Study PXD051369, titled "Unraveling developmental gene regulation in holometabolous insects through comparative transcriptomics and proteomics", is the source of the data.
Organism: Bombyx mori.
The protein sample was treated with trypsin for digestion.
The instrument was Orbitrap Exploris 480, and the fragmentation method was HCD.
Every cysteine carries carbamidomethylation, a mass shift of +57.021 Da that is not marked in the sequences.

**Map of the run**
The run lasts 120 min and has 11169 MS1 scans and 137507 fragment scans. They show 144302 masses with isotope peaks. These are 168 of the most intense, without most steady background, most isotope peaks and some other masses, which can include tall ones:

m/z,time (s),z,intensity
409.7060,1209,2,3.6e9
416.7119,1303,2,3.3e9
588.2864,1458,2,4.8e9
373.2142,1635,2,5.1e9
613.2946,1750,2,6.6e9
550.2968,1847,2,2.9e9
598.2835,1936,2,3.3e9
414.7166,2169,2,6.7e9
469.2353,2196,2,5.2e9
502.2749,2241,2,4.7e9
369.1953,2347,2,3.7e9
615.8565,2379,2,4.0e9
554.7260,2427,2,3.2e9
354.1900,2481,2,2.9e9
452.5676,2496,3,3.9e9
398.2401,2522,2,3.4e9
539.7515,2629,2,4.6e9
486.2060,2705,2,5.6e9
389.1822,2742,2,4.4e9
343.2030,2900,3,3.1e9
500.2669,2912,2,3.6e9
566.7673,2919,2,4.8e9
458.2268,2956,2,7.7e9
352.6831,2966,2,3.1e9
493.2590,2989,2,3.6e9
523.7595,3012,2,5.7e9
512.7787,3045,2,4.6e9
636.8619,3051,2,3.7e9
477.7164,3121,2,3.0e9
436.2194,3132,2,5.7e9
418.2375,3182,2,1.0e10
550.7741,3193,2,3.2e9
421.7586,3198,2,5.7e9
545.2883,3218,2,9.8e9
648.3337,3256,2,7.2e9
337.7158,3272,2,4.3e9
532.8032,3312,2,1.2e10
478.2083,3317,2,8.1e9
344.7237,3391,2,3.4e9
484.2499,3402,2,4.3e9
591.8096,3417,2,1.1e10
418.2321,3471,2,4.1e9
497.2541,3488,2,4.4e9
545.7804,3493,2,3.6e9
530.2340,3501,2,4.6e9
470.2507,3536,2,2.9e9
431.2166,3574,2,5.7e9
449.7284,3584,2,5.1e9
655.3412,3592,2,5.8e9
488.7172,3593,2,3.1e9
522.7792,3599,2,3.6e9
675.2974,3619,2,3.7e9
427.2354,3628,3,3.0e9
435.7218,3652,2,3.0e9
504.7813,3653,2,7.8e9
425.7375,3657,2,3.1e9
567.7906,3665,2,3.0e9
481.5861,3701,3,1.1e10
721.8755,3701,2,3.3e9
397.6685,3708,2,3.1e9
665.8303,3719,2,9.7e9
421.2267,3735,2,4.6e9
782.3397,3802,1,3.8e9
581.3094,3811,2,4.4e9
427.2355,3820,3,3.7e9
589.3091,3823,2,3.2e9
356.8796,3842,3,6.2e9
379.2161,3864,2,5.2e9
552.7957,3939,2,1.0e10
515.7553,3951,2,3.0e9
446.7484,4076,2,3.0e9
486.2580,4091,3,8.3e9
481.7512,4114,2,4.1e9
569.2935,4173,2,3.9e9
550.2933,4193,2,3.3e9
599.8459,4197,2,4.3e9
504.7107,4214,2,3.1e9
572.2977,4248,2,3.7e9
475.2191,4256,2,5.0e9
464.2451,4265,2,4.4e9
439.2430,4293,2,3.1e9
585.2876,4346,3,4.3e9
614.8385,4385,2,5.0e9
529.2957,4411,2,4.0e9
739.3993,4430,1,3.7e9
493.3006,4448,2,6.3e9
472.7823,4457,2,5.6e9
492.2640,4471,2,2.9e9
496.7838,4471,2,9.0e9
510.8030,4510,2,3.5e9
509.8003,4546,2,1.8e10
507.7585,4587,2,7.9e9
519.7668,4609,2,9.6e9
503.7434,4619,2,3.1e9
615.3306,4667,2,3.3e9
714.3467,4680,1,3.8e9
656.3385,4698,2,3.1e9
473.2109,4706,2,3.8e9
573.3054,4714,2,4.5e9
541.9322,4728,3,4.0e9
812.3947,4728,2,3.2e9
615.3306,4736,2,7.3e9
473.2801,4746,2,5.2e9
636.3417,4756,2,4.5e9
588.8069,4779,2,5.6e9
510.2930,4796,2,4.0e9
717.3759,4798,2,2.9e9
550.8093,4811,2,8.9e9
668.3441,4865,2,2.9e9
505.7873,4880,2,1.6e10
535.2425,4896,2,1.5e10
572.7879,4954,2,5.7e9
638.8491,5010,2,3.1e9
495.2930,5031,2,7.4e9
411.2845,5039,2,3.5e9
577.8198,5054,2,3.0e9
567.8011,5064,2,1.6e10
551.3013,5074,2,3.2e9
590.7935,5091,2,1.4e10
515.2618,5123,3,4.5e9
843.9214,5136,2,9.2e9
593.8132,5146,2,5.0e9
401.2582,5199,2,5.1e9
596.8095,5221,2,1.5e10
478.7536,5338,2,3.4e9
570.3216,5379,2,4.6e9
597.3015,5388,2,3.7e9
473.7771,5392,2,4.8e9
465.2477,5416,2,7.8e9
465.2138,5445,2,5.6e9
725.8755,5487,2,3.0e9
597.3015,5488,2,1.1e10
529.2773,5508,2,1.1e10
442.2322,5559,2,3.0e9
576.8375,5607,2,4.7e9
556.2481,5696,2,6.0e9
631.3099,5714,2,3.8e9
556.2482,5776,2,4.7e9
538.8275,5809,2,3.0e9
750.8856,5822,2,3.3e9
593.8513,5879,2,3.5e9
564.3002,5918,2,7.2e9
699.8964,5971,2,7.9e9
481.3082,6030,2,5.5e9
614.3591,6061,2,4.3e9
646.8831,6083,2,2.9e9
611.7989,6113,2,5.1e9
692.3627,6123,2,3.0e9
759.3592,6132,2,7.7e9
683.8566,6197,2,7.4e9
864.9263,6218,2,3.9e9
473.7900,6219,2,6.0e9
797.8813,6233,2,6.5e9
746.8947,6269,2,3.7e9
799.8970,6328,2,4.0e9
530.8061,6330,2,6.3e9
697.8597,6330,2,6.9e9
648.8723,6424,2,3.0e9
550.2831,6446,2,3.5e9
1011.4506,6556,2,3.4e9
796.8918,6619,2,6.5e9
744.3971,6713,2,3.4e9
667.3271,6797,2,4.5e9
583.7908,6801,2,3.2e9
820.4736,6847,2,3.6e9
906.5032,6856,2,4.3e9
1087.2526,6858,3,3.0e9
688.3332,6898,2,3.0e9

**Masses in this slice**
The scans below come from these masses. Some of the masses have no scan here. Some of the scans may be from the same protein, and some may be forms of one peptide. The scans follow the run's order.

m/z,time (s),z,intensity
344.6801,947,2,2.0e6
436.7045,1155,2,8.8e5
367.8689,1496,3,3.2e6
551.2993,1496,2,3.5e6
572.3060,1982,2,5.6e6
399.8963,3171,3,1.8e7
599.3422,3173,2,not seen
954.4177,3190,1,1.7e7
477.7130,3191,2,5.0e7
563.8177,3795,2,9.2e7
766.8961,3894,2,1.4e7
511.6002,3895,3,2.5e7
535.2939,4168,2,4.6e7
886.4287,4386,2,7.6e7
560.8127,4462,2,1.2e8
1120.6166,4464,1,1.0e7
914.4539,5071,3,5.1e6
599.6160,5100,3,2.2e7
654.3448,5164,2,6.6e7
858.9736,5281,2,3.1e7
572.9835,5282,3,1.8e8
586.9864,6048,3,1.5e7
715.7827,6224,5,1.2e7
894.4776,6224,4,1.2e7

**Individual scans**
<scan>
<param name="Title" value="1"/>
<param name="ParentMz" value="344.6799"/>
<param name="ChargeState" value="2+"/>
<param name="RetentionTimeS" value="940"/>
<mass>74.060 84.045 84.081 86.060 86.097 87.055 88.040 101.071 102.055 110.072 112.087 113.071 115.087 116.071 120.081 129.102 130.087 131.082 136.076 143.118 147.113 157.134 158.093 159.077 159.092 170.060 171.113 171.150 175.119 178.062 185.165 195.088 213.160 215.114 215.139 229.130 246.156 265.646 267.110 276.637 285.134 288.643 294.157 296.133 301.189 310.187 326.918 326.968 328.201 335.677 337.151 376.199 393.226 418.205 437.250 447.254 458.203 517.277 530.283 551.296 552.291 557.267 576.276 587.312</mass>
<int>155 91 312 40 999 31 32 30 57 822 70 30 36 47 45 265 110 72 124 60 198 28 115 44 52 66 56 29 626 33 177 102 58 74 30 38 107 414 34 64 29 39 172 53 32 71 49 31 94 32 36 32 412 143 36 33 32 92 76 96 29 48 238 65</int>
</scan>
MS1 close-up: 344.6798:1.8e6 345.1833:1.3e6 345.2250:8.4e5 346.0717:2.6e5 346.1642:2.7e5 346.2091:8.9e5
Explained peaks: no assignments
Best hit: unassigned

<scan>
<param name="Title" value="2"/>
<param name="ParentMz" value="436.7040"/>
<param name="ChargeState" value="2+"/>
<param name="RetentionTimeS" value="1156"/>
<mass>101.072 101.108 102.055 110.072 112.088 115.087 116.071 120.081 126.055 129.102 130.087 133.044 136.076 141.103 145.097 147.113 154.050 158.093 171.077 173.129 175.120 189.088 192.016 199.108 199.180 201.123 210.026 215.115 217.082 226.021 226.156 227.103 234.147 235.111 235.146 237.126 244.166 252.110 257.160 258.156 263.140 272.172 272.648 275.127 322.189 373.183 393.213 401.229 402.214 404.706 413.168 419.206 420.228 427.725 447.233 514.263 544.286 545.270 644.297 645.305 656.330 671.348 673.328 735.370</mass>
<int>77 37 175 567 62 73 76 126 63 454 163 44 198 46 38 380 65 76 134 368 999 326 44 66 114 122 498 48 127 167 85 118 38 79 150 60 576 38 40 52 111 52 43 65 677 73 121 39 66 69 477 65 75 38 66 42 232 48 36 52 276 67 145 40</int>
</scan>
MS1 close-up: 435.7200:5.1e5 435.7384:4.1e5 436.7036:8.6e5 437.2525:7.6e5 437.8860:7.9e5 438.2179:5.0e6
Explained peaks: no assignments
Best hit: unknown

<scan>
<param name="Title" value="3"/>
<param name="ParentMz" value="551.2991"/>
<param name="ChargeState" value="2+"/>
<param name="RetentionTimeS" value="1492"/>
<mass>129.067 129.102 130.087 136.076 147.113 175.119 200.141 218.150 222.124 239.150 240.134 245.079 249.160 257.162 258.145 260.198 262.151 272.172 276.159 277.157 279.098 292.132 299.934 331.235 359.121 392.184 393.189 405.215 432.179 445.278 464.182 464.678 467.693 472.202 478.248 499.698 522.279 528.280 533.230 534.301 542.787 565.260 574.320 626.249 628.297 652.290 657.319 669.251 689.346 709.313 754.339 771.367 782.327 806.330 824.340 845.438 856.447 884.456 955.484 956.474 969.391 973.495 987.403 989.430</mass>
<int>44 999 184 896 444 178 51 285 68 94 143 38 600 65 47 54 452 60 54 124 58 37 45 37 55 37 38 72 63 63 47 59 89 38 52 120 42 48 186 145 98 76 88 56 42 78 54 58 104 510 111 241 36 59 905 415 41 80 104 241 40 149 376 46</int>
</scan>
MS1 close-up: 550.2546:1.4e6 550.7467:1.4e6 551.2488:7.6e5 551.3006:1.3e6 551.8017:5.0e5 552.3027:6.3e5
Explained peaks: y1 +K 147.113, y2 +A 218.150, y3 +I 331.235, y4 +N 445.278, y5 +E 574.320, y6 +D 689.346, y8 +GV 845.438, y9 +Q 973.495, b2 +KQ 257.162, b5 +GVD 528.280, b6 +E 657.319, b7 +N 771.367, b8 +I 884.456, b9 +A 955.484, b9^2 478.248, y1-H2O 129.102, y1-NH3 130.087, y2-H2O 200.141, y9-NH3 956.474, b2-H2O 239.150, b2-NH3 240.134, b7-NH3 754.339, p-NH3^2 542.787, internal DEN 359.121, internal DENI 472.202
Best hit: KQGVDENIAK, 99%

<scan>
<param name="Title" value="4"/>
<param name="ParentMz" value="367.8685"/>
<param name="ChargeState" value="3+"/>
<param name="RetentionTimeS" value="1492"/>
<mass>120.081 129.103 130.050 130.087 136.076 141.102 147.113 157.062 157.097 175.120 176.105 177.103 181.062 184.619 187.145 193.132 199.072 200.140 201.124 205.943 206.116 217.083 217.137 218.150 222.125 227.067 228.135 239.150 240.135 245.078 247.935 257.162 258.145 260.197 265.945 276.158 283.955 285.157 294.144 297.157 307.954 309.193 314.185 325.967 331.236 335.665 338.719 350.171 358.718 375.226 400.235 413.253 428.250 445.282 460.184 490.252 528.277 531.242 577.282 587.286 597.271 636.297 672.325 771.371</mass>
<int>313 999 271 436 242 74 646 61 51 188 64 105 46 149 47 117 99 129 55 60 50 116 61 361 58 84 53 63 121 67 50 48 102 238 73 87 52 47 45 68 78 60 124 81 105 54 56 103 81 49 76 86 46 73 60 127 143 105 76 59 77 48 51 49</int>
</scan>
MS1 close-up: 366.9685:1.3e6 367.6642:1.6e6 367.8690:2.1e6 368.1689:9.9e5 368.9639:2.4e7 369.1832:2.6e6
Same neutral mass as scan 3, in a different charge state and at about the same time. The peaks in common include that scan's b2, b5, b7, y1, y2, y3 and y4.
Explained peaks: y1 +K 147.113, y2 +A 218.150, y3 +I 331.236, y4 +N 445.282, b2 +KQ 257.162, b3 +G 314.185, b4 +V 413.253, b5 +D 528.277, b7 +EN 771.371, y1-H2O 129.103, y1-NH3 130.087, y2-H2O 200.140, y2-NH3 201.124, y4-NH3 428.250, y6-NH3 672.325, b2-H2O 239.150, b2-NH3 240.135, b2-H2O^2 120.081, b3-NH3 297.157, internal QGV 285.157
Best hit: KQGVDENIAK, 99%

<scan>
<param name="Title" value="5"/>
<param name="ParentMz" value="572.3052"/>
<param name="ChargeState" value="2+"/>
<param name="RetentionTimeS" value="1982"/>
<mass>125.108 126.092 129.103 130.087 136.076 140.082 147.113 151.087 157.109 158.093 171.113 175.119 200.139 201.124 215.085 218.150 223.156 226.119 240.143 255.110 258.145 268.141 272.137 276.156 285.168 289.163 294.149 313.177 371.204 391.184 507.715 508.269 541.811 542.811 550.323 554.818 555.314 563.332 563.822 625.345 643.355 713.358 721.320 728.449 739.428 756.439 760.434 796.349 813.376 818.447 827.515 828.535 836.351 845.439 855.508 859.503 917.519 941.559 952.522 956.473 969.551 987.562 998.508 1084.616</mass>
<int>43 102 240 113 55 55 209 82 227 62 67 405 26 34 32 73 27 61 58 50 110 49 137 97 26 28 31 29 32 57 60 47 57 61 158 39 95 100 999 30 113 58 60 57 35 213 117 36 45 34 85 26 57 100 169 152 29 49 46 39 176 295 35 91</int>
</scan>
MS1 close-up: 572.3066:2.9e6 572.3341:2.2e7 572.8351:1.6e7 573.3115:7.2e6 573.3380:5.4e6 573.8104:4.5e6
Explained peaks: y1 +K 147.113, y2 +A 218.150, y8 845.439, b1 +(ac)-K 171.113, b7 813.376, y1-H2O 129.103, y1-NH3 130.087, y2-H2O 200.139, y2-NH3 201.124, y9-NH3 956.473, b7-NH3 796.349
Best hit: (ac)-KQGVDENIAK, 40%

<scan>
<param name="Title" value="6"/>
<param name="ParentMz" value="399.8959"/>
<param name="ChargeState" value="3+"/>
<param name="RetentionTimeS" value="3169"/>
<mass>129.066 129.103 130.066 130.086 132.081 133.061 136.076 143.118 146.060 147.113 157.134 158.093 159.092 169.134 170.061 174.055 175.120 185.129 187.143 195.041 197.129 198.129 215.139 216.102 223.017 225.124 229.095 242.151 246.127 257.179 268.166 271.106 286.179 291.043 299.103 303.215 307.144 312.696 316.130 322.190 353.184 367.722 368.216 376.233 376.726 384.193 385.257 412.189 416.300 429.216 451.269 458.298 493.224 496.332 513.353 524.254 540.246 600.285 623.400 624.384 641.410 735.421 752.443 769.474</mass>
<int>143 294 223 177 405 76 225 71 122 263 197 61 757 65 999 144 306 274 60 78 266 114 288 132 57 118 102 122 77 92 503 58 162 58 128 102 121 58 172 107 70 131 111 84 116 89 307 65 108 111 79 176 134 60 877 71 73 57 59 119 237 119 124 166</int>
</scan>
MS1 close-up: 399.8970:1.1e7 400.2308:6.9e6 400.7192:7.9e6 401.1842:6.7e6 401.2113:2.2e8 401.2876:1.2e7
Explained peaks: y1 +K 147.113, y2 +R 303.215, y3 +I 416.300, y4 +P 513.353, y4^2 257.179, y5 +Q 641.410, y6 +Q 769.474, b2 +WE 316.130, b3 +I 429.216, y1-H2O 129.103, y1-NH3 130.086, y5-NH3 624.384, y5-NH3^2 312.696, y6-NH3 752.443, y6-NH3^2 376.726, b4-NH3 540.246, W immonium 159.092
Best hit: WEIQQPIRK, 99%

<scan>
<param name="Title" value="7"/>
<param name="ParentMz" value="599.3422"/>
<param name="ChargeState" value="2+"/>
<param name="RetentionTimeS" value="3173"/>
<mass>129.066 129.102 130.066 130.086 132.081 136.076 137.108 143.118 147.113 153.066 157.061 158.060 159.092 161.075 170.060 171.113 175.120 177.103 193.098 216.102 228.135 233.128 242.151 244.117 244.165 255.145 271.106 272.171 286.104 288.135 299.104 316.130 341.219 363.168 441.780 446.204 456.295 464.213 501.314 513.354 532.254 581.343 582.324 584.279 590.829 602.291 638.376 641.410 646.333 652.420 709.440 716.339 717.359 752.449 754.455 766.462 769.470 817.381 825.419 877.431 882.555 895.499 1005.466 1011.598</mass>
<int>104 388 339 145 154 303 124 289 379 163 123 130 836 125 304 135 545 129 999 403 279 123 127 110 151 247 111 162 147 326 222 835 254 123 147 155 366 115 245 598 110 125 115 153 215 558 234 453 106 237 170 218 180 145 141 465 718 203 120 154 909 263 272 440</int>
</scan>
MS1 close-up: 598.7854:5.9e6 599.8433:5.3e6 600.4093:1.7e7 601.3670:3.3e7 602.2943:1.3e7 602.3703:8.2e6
The same neutral mass as scan 6, at another charge and at about the same time. Shared peaks include that scan's b2, y1, y4, y5 and y6.
Explained peaks: y1 +K 147.113, y4 +PIR 513.354, y5 +Q 641.410, y6 +Q 769.470, y7 +I 882.555, y7^2 441.780, y8 +E 1011.598, b2 +WE 316.130, y1-H2O 129.102, y1-NH3 130.086, y6-NH3 752.449, a2 288.135, p-NH3^2 590.829, W immonium 159.092
Best hit: WEIQQPIRK, 99%

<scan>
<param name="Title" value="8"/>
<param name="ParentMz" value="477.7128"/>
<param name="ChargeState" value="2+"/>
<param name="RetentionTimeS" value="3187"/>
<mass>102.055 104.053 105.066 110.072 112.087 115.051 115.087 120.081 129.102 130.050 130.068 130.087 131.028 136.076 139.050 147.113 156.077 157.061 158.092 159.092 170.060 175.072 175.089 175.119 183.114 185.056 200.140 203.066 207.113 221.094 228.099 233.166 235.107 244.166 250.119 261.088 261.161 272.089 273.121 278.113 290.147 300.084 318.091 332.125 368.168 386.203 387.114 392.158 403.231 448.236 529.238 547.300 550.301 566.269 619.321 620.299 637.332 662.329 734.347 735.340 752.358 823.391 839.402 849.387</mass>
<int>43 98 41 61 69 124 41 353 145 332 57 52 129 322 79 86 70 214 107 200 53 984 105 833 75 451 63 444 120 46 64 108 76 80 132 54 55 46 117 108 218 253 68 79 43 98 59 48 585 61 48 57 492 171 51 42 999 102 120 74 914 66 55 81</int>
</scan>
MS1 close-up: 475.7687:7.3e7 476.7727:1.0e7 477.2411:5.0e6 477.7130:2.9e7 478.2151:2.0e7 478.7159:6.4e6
Explained peaks: y1 +R 175.119, y2 +D 290.147, y3 +L 403.231, y4 +F 550.301, y5 +S 637.332, y6 +D 752.358, b2 +DS 203.066, b3 +D 318.091, y1-NH3 158.092, y2-NH3 273.121, y3-NH3 386.203, y5-H2O 619.321, y5-NH3 620.299, y6-H2O 734.347, y6-NH3^2 368.168, b2-H2O 185.056, b3-H2O 300.084, b4-H2O 387.114, a2 175.072, internal SF-CO 207.113, internal FL-CO 233.166, internal SF 235.107, internal FL 261.161, R-NH3 immonium 112.087, F immonium 120.081
Best hit: DSDSFLDR, 99%

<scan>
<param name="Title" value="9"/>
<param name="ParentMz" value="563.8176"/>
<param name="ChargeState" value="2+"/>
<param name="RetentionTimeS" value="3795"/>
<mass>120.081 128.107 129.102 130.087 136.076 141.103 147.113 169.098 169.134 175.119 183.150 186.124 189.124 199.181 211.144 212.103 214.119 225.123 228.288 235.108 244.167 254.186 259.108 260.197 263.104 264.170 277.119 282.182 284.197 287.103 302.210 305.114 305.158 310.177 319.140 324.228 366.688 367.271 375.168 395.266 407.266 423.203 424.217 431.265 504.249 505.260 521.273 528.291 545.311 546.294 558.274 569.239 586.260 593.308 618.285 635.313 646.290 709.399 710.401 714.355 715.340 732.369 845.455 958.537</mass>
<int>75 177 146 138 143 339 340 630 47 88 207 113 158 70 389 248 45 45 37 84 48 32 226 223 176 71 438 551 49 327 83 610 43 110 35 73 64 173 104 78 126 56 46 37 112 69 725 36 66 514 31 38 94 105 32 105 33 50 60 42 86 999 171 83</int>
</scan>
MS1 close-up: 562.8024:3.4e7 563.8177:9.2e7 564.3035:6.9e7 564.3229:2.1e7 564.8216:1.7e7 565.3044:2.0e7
Explained peaks: y1 +K 147.113, y2 +Y 310.177, y3 +N 424.217, y4 +P 521.273, y5 +N 635.313, y6 +P 732.369, y6^2 366.688, y7 +I 845.455, y8 +L 958.537, b2 +AP 169.098, b3 +L 282.182, b4 +I 395.266, y1-H2O 129.102, y1-NH3 130.087, y4-NH3 504.249, y5-NH3 618.285, y6-NH3 715.340, b3-H2O 264.170, a2 141.103, a3 254.186, a4 367.271, internal PL-CO 183.150, internal PL 211.144, internal PN 212.103, internal PLI 324.228, internal PNY 375.168, internal PNPNY 586.260, Y immonium 136.076
Best hit: APLIPNPNYK, 99%

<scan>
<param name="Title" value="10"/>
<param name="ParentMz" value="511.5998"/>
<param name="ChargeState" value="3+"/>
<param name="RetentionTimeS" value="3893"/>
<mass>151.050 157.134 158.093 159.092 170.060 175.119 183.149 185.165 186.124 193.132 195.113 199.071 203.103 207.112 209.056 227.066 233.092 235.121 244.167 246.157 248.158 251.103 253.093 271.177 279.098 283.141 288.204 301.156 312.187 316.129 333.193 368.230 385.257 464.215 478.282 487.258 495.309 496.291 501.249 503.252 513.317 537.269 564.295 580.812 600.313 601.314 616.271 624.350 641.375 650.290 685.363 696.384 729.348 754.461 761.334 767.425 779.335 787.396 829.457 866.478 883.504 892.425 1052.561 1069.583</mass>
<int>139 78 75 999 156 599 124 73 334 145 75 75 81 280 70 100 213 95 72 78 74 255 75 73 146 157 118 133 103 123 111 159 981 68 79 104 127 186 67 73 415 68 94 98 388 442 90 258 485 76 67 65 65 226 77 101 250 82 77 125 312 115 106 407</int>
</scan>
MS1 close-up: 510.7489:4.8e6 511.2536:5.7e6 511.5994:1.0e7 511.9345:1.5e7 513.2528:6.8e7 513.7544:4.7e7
Explained peaks: y1 +R 175.119, y2 +I 288.204, y3 +P 385.257, y3^2 193.132, y4 +Q 513.317, y5 +Q 641.375, y6 +I 754.461, y7 +E 883.504, y8 +W 1069.583, y11^2 +DGK 685.363, b2 +YD 279.098, b4 +GK 464.215, b5 +W 650.290, b6 +E 779.335, b7 +I 892.425, y1-NH3 158.093, y2-NH3 271.177, y3-NH3 368.230, y4-H2O 495.309, y4-NH3 496.291, y5-NH3 624.350, y7-NH3 866.478, y8-NH3 1052.561, b6-H2O 761.334, a2 251.103, internal GK 186.124, internal WE 316.129, internal GKWE 501.249, W immonium 159.092
Best hit: YDGKWEIQQPIR, 99%

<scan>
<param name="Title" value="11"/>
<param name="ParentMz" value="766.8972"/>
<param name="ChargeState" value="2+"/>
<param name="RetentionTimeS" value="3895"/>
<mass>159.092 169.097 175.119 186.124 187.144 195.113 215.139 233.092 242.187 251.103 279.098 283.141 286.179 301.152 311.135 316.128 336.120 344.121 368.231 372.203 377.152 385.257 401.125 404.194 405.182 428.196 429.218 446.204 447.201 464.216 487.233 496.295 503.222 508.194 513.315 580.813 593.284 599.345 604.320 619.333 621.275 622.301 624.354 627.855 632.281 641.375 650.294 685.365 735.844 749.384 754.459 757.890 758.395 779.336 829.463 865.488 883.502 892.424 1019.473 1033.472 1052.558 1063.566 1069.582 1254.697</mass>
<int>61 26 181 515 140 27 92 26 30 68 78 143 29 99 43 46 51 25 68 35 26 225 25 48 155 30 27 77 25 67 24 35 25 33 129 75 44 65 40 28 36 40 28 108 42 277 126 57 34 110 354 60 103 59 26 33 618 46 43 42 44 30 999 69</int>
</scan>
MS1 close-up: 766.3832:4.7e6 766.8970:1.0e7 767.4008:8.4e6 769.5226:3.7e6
The same neutral mass as scan 10, at another charge and at about the same time. Shared peaks include that scan's y1, y3, y4, y5, y6, y7, y8 and y11^2.
Explained peaks: y1 +R 175.119, y3 +PI 385.257, y4 +Q 513.315, y5 +Q 641.375, y6 +I 754.459, y7 +E 883.502, y8 +W 1069.582, y9^2 +K 599.345, y10 +G 1254.697, y10^2 627.855, y11^2 +D 685.365, b2 +YD 279.098, b3 +G 336.120, b4 +K 464.216, b5 +W 650.294, b6 +E 779.336, b7 +I 892.424, y3-NH3 368.231, y4-NH3 496.295, y5-NH3 624.354, y7-H2O 865.488, y8-NH3 1052.558, b4-H2O 446.204, b5-H2O 632.281, a2 251.103, a5 622.301, p-H2O^2 757.890, internal GK 186.124, internal DGK 301.152, internal WE 316.128, internal GKW 372.203, internal WEI 429.218, internal DGKW 487.233, W immonium 159.092, p-H2O^2+i 758.395
Best hit: YDGKWEIQQPIR, 99%

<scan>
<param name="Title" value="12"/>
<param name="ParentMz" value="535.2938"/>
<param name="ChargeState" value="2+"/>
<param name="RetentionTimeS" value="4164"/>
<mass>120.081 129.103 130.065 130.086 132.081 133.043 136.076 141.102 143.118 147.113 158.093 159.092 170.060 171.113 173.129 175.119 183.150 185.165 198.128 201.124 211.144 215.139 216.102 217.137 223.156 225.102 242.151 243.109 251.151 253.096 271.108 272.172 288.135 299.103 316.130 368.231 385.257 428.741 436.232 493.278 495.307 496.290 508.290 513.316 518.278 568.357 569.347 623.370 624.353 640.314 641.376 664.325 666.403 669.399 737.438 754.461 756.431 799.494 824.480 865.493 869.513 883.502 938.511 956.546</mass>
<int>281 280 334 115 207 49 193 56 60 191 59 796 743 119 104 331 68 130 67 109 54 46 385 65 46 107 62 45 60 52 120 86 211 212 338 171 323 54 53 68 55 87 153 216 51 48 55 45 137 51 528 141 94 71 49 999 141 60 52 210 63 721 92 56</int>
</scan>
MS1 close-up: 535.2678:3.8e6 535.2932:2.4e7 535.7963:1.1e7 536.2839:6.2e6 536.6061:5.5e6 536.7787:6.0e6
Relative to scan 6, the neutral mass is about 128.09 Da lighter. The peaks in common include that scan's b2. Moved by the same mass: scan 6's y2 to 175.119 (y1 here), y4 to 385.257 (y3 here), y5 to 513.316 (y4 here), y6 to 641.376 (y5 here).
Explained peaks: y1 +R 175.119, y3 +PI 385.257, y4 +Q 513.316, y5 +Q 641.376, y6 +I 754.461, y7 +E 883.502, b2 +WE 316.130, y1-NH3 158.093, y3-NH3 368.231, y4-H2O 495.307, y4-NH3 496.290, y5-NH3 624.353, y6-NH3 737.438, y7-H2O 865.493, a2 288.135, internal PI-CO 183.150, internal PI 211.144, internal IQ 242.151, W immonium 159.092
Best hit: WEIQQPIR, 99%

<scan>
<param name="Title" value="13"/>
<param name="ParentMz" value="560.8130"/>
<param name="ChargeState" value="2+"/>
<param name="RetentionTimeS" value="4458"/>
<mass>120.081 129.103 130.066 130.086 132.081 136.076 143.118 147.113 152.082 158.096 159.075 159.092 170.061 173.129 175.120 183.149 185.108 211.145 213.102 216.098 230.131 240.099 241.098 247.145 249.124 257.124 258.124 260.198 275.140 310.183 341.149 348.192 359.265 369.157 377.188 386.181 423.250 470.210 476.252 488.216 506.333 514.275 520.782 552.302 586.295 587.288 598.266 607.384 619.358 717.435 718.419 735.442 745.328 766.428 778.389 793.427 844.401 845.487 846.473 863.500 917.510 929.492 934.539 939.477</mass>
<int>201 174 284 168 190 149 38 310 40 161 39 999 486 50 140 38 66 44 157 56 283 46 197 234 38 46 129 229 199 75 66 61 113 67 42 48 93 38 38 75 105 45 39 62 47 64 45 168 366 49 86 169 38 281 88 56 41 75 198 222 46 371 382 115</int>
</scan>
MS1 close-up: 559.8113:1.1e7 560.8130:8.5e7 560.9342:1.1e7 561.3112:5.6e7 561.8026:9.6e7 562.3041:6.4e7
Explained peaks: y1 +K 147.113, y2 +L 260.198, y3 +V 359.265, y4 +F 506.333, y5 +T 607.384, y6 +Q 735.442, y7 +Q 863.500, y8 +A 934.539, b2 +WA 258.124, b3 +Q 386.181, y1-H2O 129.103, y1-NH3 130.086, y6-H2O 717.435, y6-NH3 718.419, y7-H2O 845.487, y7-NH3 846.473, y7-H2O^2 423.250, y8-NH3 917.510, b3-NH3 369.157, b5-NH3 598.266, b6-NH3 745.328, b7-NH3 844.401, a2 230.131, p-NH3^2 552.302, internal FV 247.145, internal TF 249.124, internal QQ 257.124, internal TFV 348.192, internal QTFV 476.252, F immonium 120.081, W immonium 159.092
Best hit: WAQQTFVLK, 99%

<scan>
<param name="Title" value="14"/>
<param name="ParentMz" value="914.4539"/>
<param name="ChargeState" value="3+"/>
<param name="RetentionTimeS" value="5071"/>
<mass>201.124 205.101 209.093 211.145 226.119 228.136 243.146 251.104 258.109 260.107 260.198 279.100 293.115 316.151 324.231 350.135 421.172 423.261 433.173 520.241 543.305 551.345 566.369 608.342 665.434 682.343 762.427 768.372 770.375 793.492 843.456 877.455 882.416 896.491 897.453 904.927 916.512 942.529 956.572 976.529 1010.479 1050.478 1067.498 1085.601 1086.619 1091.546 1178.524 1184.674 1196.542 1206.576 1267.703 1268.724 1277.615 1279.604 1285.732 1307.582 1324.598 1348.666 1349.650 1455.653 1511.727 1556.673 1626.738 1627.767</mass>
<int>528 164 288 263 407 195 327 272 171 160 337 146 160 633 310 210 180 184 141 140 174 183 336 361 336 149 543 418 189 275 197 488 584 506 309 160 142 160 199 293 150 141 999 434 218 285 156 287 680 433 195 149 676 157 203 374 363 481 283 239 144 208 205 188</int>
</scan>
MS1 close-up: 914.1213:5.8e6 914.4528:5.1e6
Explained peaks: y2 +IK 260.198, y3 +Y 423.261, y6 +GGA 608.342, y7 +C 768.372, y8 +N 882.416, y9 +Q 1010.479, y10 +G 1067.498, y11 +E 1196.542, y12 +Q 1324.598, y13 +M 1455.653, y14 +T 1556.673, b2 +NK 243.146, b5 +PLI 566.369, b6 +V 665.434, b7 +Q 793.492, b8 +Y 956.572, b9 +E 1085.601, b9^2 543.305, b10 +V 1184.674, b11 +T 1285.732, y10-NH3 1050.478, y11-H2O 1178.524, y12-NH3 1307.582, b2-NH3 226.119, b11-H2O 1267.703, internal VT 201.124, internal PL 211.145, internal VQ 228.136, internal QE 258.109, internal MQ 260.107, internal YE 293.115, internal PLI 324.231, internal QYE 421.172, internal VQYE 520.241
Best hit: NKPLIVQYEVTMQEGQNCGGAYIK isolated at M+1, 99%

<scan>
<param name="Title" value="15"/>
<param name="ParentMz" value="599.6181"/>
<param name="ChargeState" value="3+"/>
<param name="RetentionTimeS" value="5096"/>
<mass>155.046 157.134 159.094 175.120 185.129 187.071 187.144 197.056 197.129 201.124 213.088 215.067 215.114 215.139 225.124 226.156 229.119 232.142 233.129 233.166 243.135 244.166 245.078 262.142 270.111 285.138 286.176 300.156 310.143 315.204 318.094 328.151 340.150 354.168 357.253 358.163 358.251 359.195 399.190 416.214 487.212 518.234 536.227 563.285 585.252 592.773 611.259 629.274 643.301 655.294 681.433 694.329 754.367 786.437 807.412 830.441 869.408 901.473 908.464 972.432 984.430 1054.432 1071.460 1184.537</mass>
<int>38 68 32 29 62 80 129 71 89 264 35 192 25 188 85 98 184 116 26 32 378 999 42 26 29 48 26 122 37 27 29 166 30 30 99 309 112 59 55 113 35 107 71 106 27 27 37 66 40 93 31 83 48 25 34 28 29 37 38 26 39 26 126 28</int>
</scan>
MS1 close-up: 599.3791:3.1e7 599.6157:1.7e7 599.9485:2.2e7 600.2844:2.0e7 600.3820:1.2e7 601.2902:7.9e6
Explained peaks: y2 +DK 262.142, y3 +P 359.195, y4 +G 416.214, y5 +F 563.285, y6 +M 694.329, y7 +I 807.412, y8 +T 908.464, b2 +FH 285.138, b5 +DQT 629.274, y4-NH3 399.190, b5-H2O 611.259, b8-H2O 972.432, b8-NH3^2 487.212
Best hit: FHDQTPYTIMFGPDK, 90%

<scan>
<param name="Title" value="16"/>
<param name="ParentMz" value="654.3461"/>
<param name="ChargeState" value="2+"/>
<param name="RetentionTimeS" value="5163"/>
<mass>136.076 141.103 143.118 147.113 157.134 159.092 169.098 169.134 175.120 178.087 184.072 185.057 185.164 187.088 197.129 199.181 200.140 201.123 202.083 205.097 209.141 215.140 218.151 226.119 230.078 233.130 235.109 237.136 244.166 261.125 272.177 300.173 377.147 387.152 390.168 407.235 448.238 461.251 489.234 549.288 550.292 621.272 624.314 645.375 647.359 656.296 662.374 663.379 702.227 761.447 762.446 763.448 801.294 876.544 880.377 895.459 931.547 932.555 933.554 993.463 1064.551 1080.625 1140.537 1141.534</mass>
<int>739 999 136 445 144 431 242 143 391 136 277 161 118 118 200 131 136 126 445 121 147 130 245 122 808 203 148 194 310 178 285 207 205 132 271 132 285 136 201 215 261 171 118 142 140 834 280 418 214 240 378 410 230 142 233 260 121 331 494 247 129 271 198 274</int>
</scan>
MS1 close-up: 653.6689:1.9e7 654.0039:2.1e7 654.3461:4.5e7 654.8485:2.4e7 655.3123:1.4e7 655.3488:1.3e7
Explained peaks: y1 +K 147.113, y2 +A 218.151, y4 +TE 448.238, y5 +T 549.288, y6 +L 662.374, y7 +V 761.447, y9 +GL 931.547, b2 +ND 230.078, b3 +F 377.147, y2-H2O 200.140, y2-NH3 201.123, a2 202.083
Best hit: NDFGLVLTTEAK, 99%

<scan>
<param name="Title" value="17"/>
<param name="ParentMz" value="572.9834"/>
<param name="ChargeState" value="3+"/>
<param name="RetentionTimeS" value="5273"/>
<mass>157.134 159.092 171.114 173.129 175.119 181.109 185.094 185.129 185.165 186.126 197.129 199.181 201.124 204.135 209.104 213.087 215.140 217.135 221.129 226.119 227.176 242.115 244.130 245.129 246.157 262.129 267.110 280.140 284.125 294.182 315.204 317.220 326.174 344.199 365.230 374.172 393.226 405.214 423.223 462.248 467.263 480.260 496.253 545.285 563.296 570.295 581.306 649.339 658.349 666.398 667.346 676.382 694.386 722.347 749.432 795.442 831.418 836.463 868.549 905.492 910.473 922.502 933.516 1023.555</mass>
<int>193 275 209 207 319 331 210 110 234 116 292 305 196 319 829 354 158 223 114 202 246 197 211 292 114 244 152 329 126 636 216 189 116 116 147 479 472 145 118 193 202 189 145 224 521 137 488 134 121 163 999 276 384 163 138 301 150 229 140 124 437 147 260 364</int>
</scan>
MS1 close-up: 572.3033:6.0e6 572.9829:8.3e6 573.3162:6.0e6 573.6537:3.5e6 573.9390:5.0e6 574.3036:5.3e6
Explained peaks: y2 +FK 294.182, y3 +E 423.223, y4 +F 570.295, y5 +P 667.346, y6 +K 795.442, y7 +D 910.473, y8 +L 1023.555, b2 +HA 209.104, b3 +A 280.140, b4 +I 393.226, b5 +S 480.260, b6 +T 581.306, b7 +L 694.386, b9 +LD 922.502, y3-H2O 405.214, y5-H2O 649.339, b3-H2O 262.129, b5-H2O 462.248, b6-H2O 563.296, b7-H2O 676.382, a2 181.109, a4 365.230, a7 666.398, internal AI-CO 157.134, internal IS-CO 173.129, internal AI 185.129, internal TL-H2O 197.129, internal LL-CO 199.181, internal IS 201.124, internal TL 215.140, internal PF-CO 217.135, internal LL 227.176, internal DK 244.130, internal PF 245.129, internal PFE 374.172
Best hit: HAAISTLLDKPFEFK, 99%

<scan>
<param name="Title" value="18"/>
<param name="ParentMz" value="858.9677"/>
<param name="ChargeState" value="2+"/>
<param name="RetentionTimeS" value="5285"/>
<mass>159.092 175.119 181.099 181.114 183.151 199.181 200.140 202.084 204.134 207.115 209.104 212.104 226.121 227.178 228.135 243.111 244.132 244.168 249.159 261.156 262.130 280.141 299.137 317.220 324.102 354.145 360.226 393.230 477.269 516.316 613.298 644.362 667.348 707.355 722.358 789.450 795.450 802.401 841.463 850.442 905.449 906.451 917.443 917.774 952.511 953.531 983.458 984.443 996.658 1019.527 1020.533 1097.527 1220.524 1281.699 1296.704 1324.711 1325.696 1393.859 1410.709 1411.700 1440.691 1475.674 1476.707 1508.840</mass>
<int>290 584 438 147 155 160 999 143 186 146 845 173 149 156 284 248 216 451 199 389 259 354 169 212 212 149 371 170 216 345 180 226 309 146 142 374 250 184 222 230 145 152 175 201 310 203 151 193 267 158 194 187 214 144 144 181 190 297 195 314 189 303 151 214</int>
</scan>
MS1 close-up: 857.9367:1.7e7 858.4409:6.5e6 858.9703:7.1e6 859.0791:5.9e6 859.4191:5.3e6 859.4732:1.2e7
The same neutral mass as scan 17, in a different charge state and at about the same time. The peaks in common include scan 17's b2, b3, b4, y5 and y6.
Explained peaks: y5 667.348, y6 +K 795.450, y11 1324.711, y13 +AI 1508.840, b2 +HA 209.104, b3 +A 280.141, b4 +I 393.230, b3-H2O 262.130, b8-H2O 789.450, p-NH3^2 850.442
Best hit: HAAISTLLDKPFEFK, 90%

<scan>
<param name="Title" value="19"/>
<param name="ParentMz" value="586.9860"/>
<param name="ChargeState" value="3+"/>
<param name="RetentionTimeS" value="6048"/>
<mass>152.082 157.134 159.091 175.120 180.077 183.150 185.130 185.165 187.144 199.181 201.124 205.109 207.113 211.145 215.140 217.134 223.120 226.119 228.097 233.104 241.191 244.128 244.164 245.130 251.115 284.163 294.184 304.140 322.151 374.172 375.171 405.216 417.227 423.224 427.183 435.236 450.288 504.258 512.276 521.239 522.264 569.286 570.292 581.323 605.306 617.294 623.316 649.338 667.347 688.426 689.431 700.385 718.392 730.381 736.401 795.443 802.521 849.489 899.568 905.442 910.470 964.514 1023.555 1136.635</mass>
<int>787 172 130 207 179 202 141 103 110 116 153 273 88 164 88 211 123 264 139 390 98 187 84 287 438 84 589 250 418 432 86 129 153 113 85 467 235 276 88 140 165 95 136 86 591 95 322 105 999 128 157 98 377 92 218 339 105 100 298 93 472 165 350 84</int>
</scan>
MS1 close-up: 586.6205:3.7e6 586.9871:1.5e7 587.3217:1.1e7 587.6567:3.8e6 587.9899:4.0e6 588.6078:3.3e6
Compared with scan 17, this peptide measures about 42.01 Da heavier. Shared peaks include that scan's y2, y3, y4, y5, y6, y7 and y8. Shifted by that mass: that scan's b2 to 251.115, b3 to 322.151, b4 to 435.236, b5 to 522.264, b6 to 623.316.
Explained peaks: y2 +FK 294.184, y3 +E 423.224, y4 +F 570.292, y5 +P 667.347, y6 +K 795.443, y7 +D 910.470, y8 +L 1023.555, y8^2 512.276, y9 +L 1136.635, b1 +(ac)-H 180.077, b2 +A 251.115, b3 +A 322.151, b4 +I 435.236, b5 +S 522.264, b6 +T 623.316, b7 +L 736.401, b8 +L 849.489, b9 +D 964.514, y3-H2O 405.216, y5-H2O 649.338, b2-H2O 233.104, b3-H2O 304.140, b4-H2O 417.227, b5-H2O 504.258, b6-H2O 605.306, b7-H2O 718.392, a1 152.082, a2 223.120, internal AI-CO 157.134, internal AI 185.130, internal TL-CO 187.144, internal IS 201.124, internal TL 215.140, internal PF-CO 217.134, internal DK 244.128, internal PF 245.130, internal PFE 374.172, internal PFEF 521.239
Best hit: (ac)-HAAISTLLDKPFEFK, 85%

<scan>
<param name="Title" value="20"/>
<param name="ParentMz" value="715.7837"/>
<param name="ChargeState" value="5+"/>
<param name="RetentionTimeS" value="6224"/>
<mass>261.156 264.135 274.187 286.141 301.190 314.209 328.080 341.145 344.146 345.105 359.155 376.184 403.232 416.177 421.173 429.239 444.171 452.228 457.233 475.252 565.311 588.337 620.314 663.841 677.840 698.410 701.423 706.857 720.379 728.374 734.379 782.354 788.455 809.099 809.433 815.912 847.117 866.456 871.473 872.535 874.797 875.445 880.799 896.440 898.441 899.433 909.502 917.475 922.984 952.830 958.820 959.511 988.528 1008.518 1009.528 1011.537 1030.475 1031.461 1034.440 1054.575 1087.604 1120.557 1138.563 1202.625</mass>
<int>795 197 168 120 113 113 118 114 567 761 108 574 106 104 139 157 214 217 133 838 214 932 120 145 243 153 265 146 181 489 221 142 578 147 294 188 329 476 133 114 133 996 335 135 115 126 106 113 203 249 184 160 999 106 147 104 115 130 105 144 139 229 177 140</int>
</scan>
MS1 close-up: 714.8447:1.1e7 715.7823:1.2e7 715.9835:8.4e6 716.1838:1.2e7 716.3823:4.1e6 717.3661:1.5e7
Explained peaks: y2 +NK 261.156, y3 +D 376.184, y4 +V 475.252, y5 +L 588.337, y6 +I 701.423, y7 +S 788.455, y14^2 809.433, y18^2 1054.575, b3 +LDD 344.146, b4 +I 457.233, b9 1120.557, b11^2 +PH 677.840, b11^3 452.228, b12^2 +L 734.379, b13^2 +Y 815.912, b15^2 +TL 922.984, b20^3 809.099, b21^3 +N 847.117, b22^3 +T 880.799, b24^3 +FS 958.820, y3-NH3 359.155, a4 429.239, internal SIL 314.209
Best hit: LDDIYKDKEPHLYTLIVRPDNTFSILVDNK, 99%

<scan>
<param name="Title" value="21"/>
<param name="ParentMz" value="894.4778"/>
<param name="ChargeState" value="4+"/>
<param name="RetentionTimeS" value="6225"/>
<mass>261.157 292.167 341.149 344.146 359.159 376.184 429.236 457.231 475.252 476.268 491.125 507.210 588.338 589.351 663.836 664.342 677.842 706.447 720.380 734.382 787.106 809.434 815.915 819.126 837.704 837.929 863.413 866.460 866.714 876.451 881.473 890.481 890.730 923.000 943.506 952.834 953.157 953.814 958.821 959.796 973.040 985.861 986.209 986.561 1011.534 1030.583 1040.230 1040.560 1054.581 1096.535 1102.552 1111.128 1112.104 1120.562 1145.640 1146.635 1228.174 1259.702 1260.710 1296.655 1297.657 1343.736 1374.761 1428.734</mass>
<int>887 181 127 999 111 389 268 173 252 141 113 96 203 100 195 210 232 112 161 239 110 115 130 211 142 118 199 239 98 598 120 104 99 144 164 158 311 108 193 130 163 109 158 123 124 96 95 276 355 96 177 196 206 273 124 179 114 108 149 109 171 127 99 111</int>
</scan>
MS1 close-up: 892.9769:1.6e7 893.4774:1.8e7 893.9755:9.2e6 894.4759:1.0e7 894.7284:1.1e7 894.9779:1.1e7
Same neutral mass as scan 20, at another charge and at about the same time. Recurring here: that scan's b13^2, b24^3, y2, y3, y4, y5, y14^2 and y18^2.
Explained peaks: y2 +NK 261.157, y3 +D 376.184, y4 +V 475.252, y5 +L 588.338, y14^2 809.434, y17^2 +TLI 973.040, y18^2 +Y 1054.581, y19^2 +L 1111.128, y21^2 +PH 1228.174, y21^3 819.126, y25^3 985.861, y26^3 +Y 1040.230, b3 +LDD 344.146, b4 +I 457.231, b7 +YKD 863.413, b9 +KE 1120.562, b11^2 +PH 677.842, b12^2 +L 734.382, b13^2 +Y 815.915, b24^3 958.821, y3-NH3 359.159, b9-H2O 1102.552, b19-H2O^2 1146.635, b24-H2O^2 1428.734, a4 429.236, internal YK 292.167, internal DDIY 507.210, y26^3+i 1040.560
Best hit: LDDIYKDKEPHLYTLIVRPDNTFSILVDNK, 90%

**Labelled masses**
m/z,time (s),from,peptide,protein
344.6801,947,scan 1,unlabelled,-
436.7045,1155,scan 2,unlabelled,-
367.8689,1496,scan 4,KQGVDENIAK,Calnexin (A0A8R1WHT7)
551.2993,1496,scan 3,KQGVDENIAK,Calnexin (A0A8R1WHT7)
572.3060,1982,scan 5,(ac)-KQGVDENIAK (only a guess),"Calnexin (A0A8R1WHT7), if the peptide is right"
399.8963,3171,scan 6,WEIQQPIRK,Calnexin (A0A8R1WHT7)
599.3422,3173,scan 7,WEIQQPIRK,Calnexin (A0A8R1WHT7)
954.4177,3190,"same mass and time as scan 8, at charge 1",DSDSFLDR,Calnexin (A0A8R1WHT7)
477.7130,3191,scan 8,DSDSFLDR,Calnexin (A0A8R1WHT7)
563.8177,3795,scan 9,APLIPNPNYK,Calnexin (A0A8R1WHT7)
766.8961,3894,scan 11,YDGKWEIQQPIR,Calnexin (A0A8R1WHT7)
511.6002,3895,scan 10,YDGKWEIQQPIR,Calnexin (A0A8R1WHT7)
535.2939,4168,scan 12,WEIQQPIR,Calnexin (A0A8R1WHT7)
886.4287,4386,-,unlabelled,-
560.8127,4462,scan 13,WAQQTFVLK,Calnexin (A0A8R1WHT7)
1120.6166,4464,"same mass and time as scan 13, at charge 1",WAQQTFVLK,Calnexin (A0A8R1WHT7)
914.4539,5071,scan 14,NKPLIVQYEVTMQEGQNCGGAYIK isolated at M+1,Calnexin (A0A8R1WHT7)
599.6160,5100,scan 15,FHDQTPYTIMFGPDK,Calnexin (A0A8R1WHT7)
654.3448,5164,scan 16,NDFGLVLTTEAK,Calnexin (A0A8R1WHT7)
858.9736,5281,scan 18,HAAISTLLDKPFEFK,Calnexin (A0A8R1WHT7)
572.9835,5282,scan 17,HAAISTLLDKPFEFK,Calnexin (A0A8R1WHT7)
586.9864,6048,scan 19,(ac)-HAAISTLLDKPFEFK,Calnexin (A0A8R1WHT7)
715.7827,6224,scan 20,LDDIYKDKEPHLYTLIVRPDNTFSILVDNK,Calnexin (A0A8R1WHT7)
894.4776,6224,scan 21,LDDIYKDKEPHLYTLIVRPDNTFSILVDNK,Calnexin (A0A8R1WHT7)

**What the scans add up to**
- Scans 3, 4, 6, 7, 8, 9, 10, 11, 12, 13, 14, 15, 16, 17, 18, 19, 20 and 21: 12 peptides of Calnexin (A0A8R1WHT7). These scans cover residues 78-100, 104-154, 169-183, 216-245, 375-384, 440-448 and 455-462 of its 575 residues. Scan 5 may belong here too.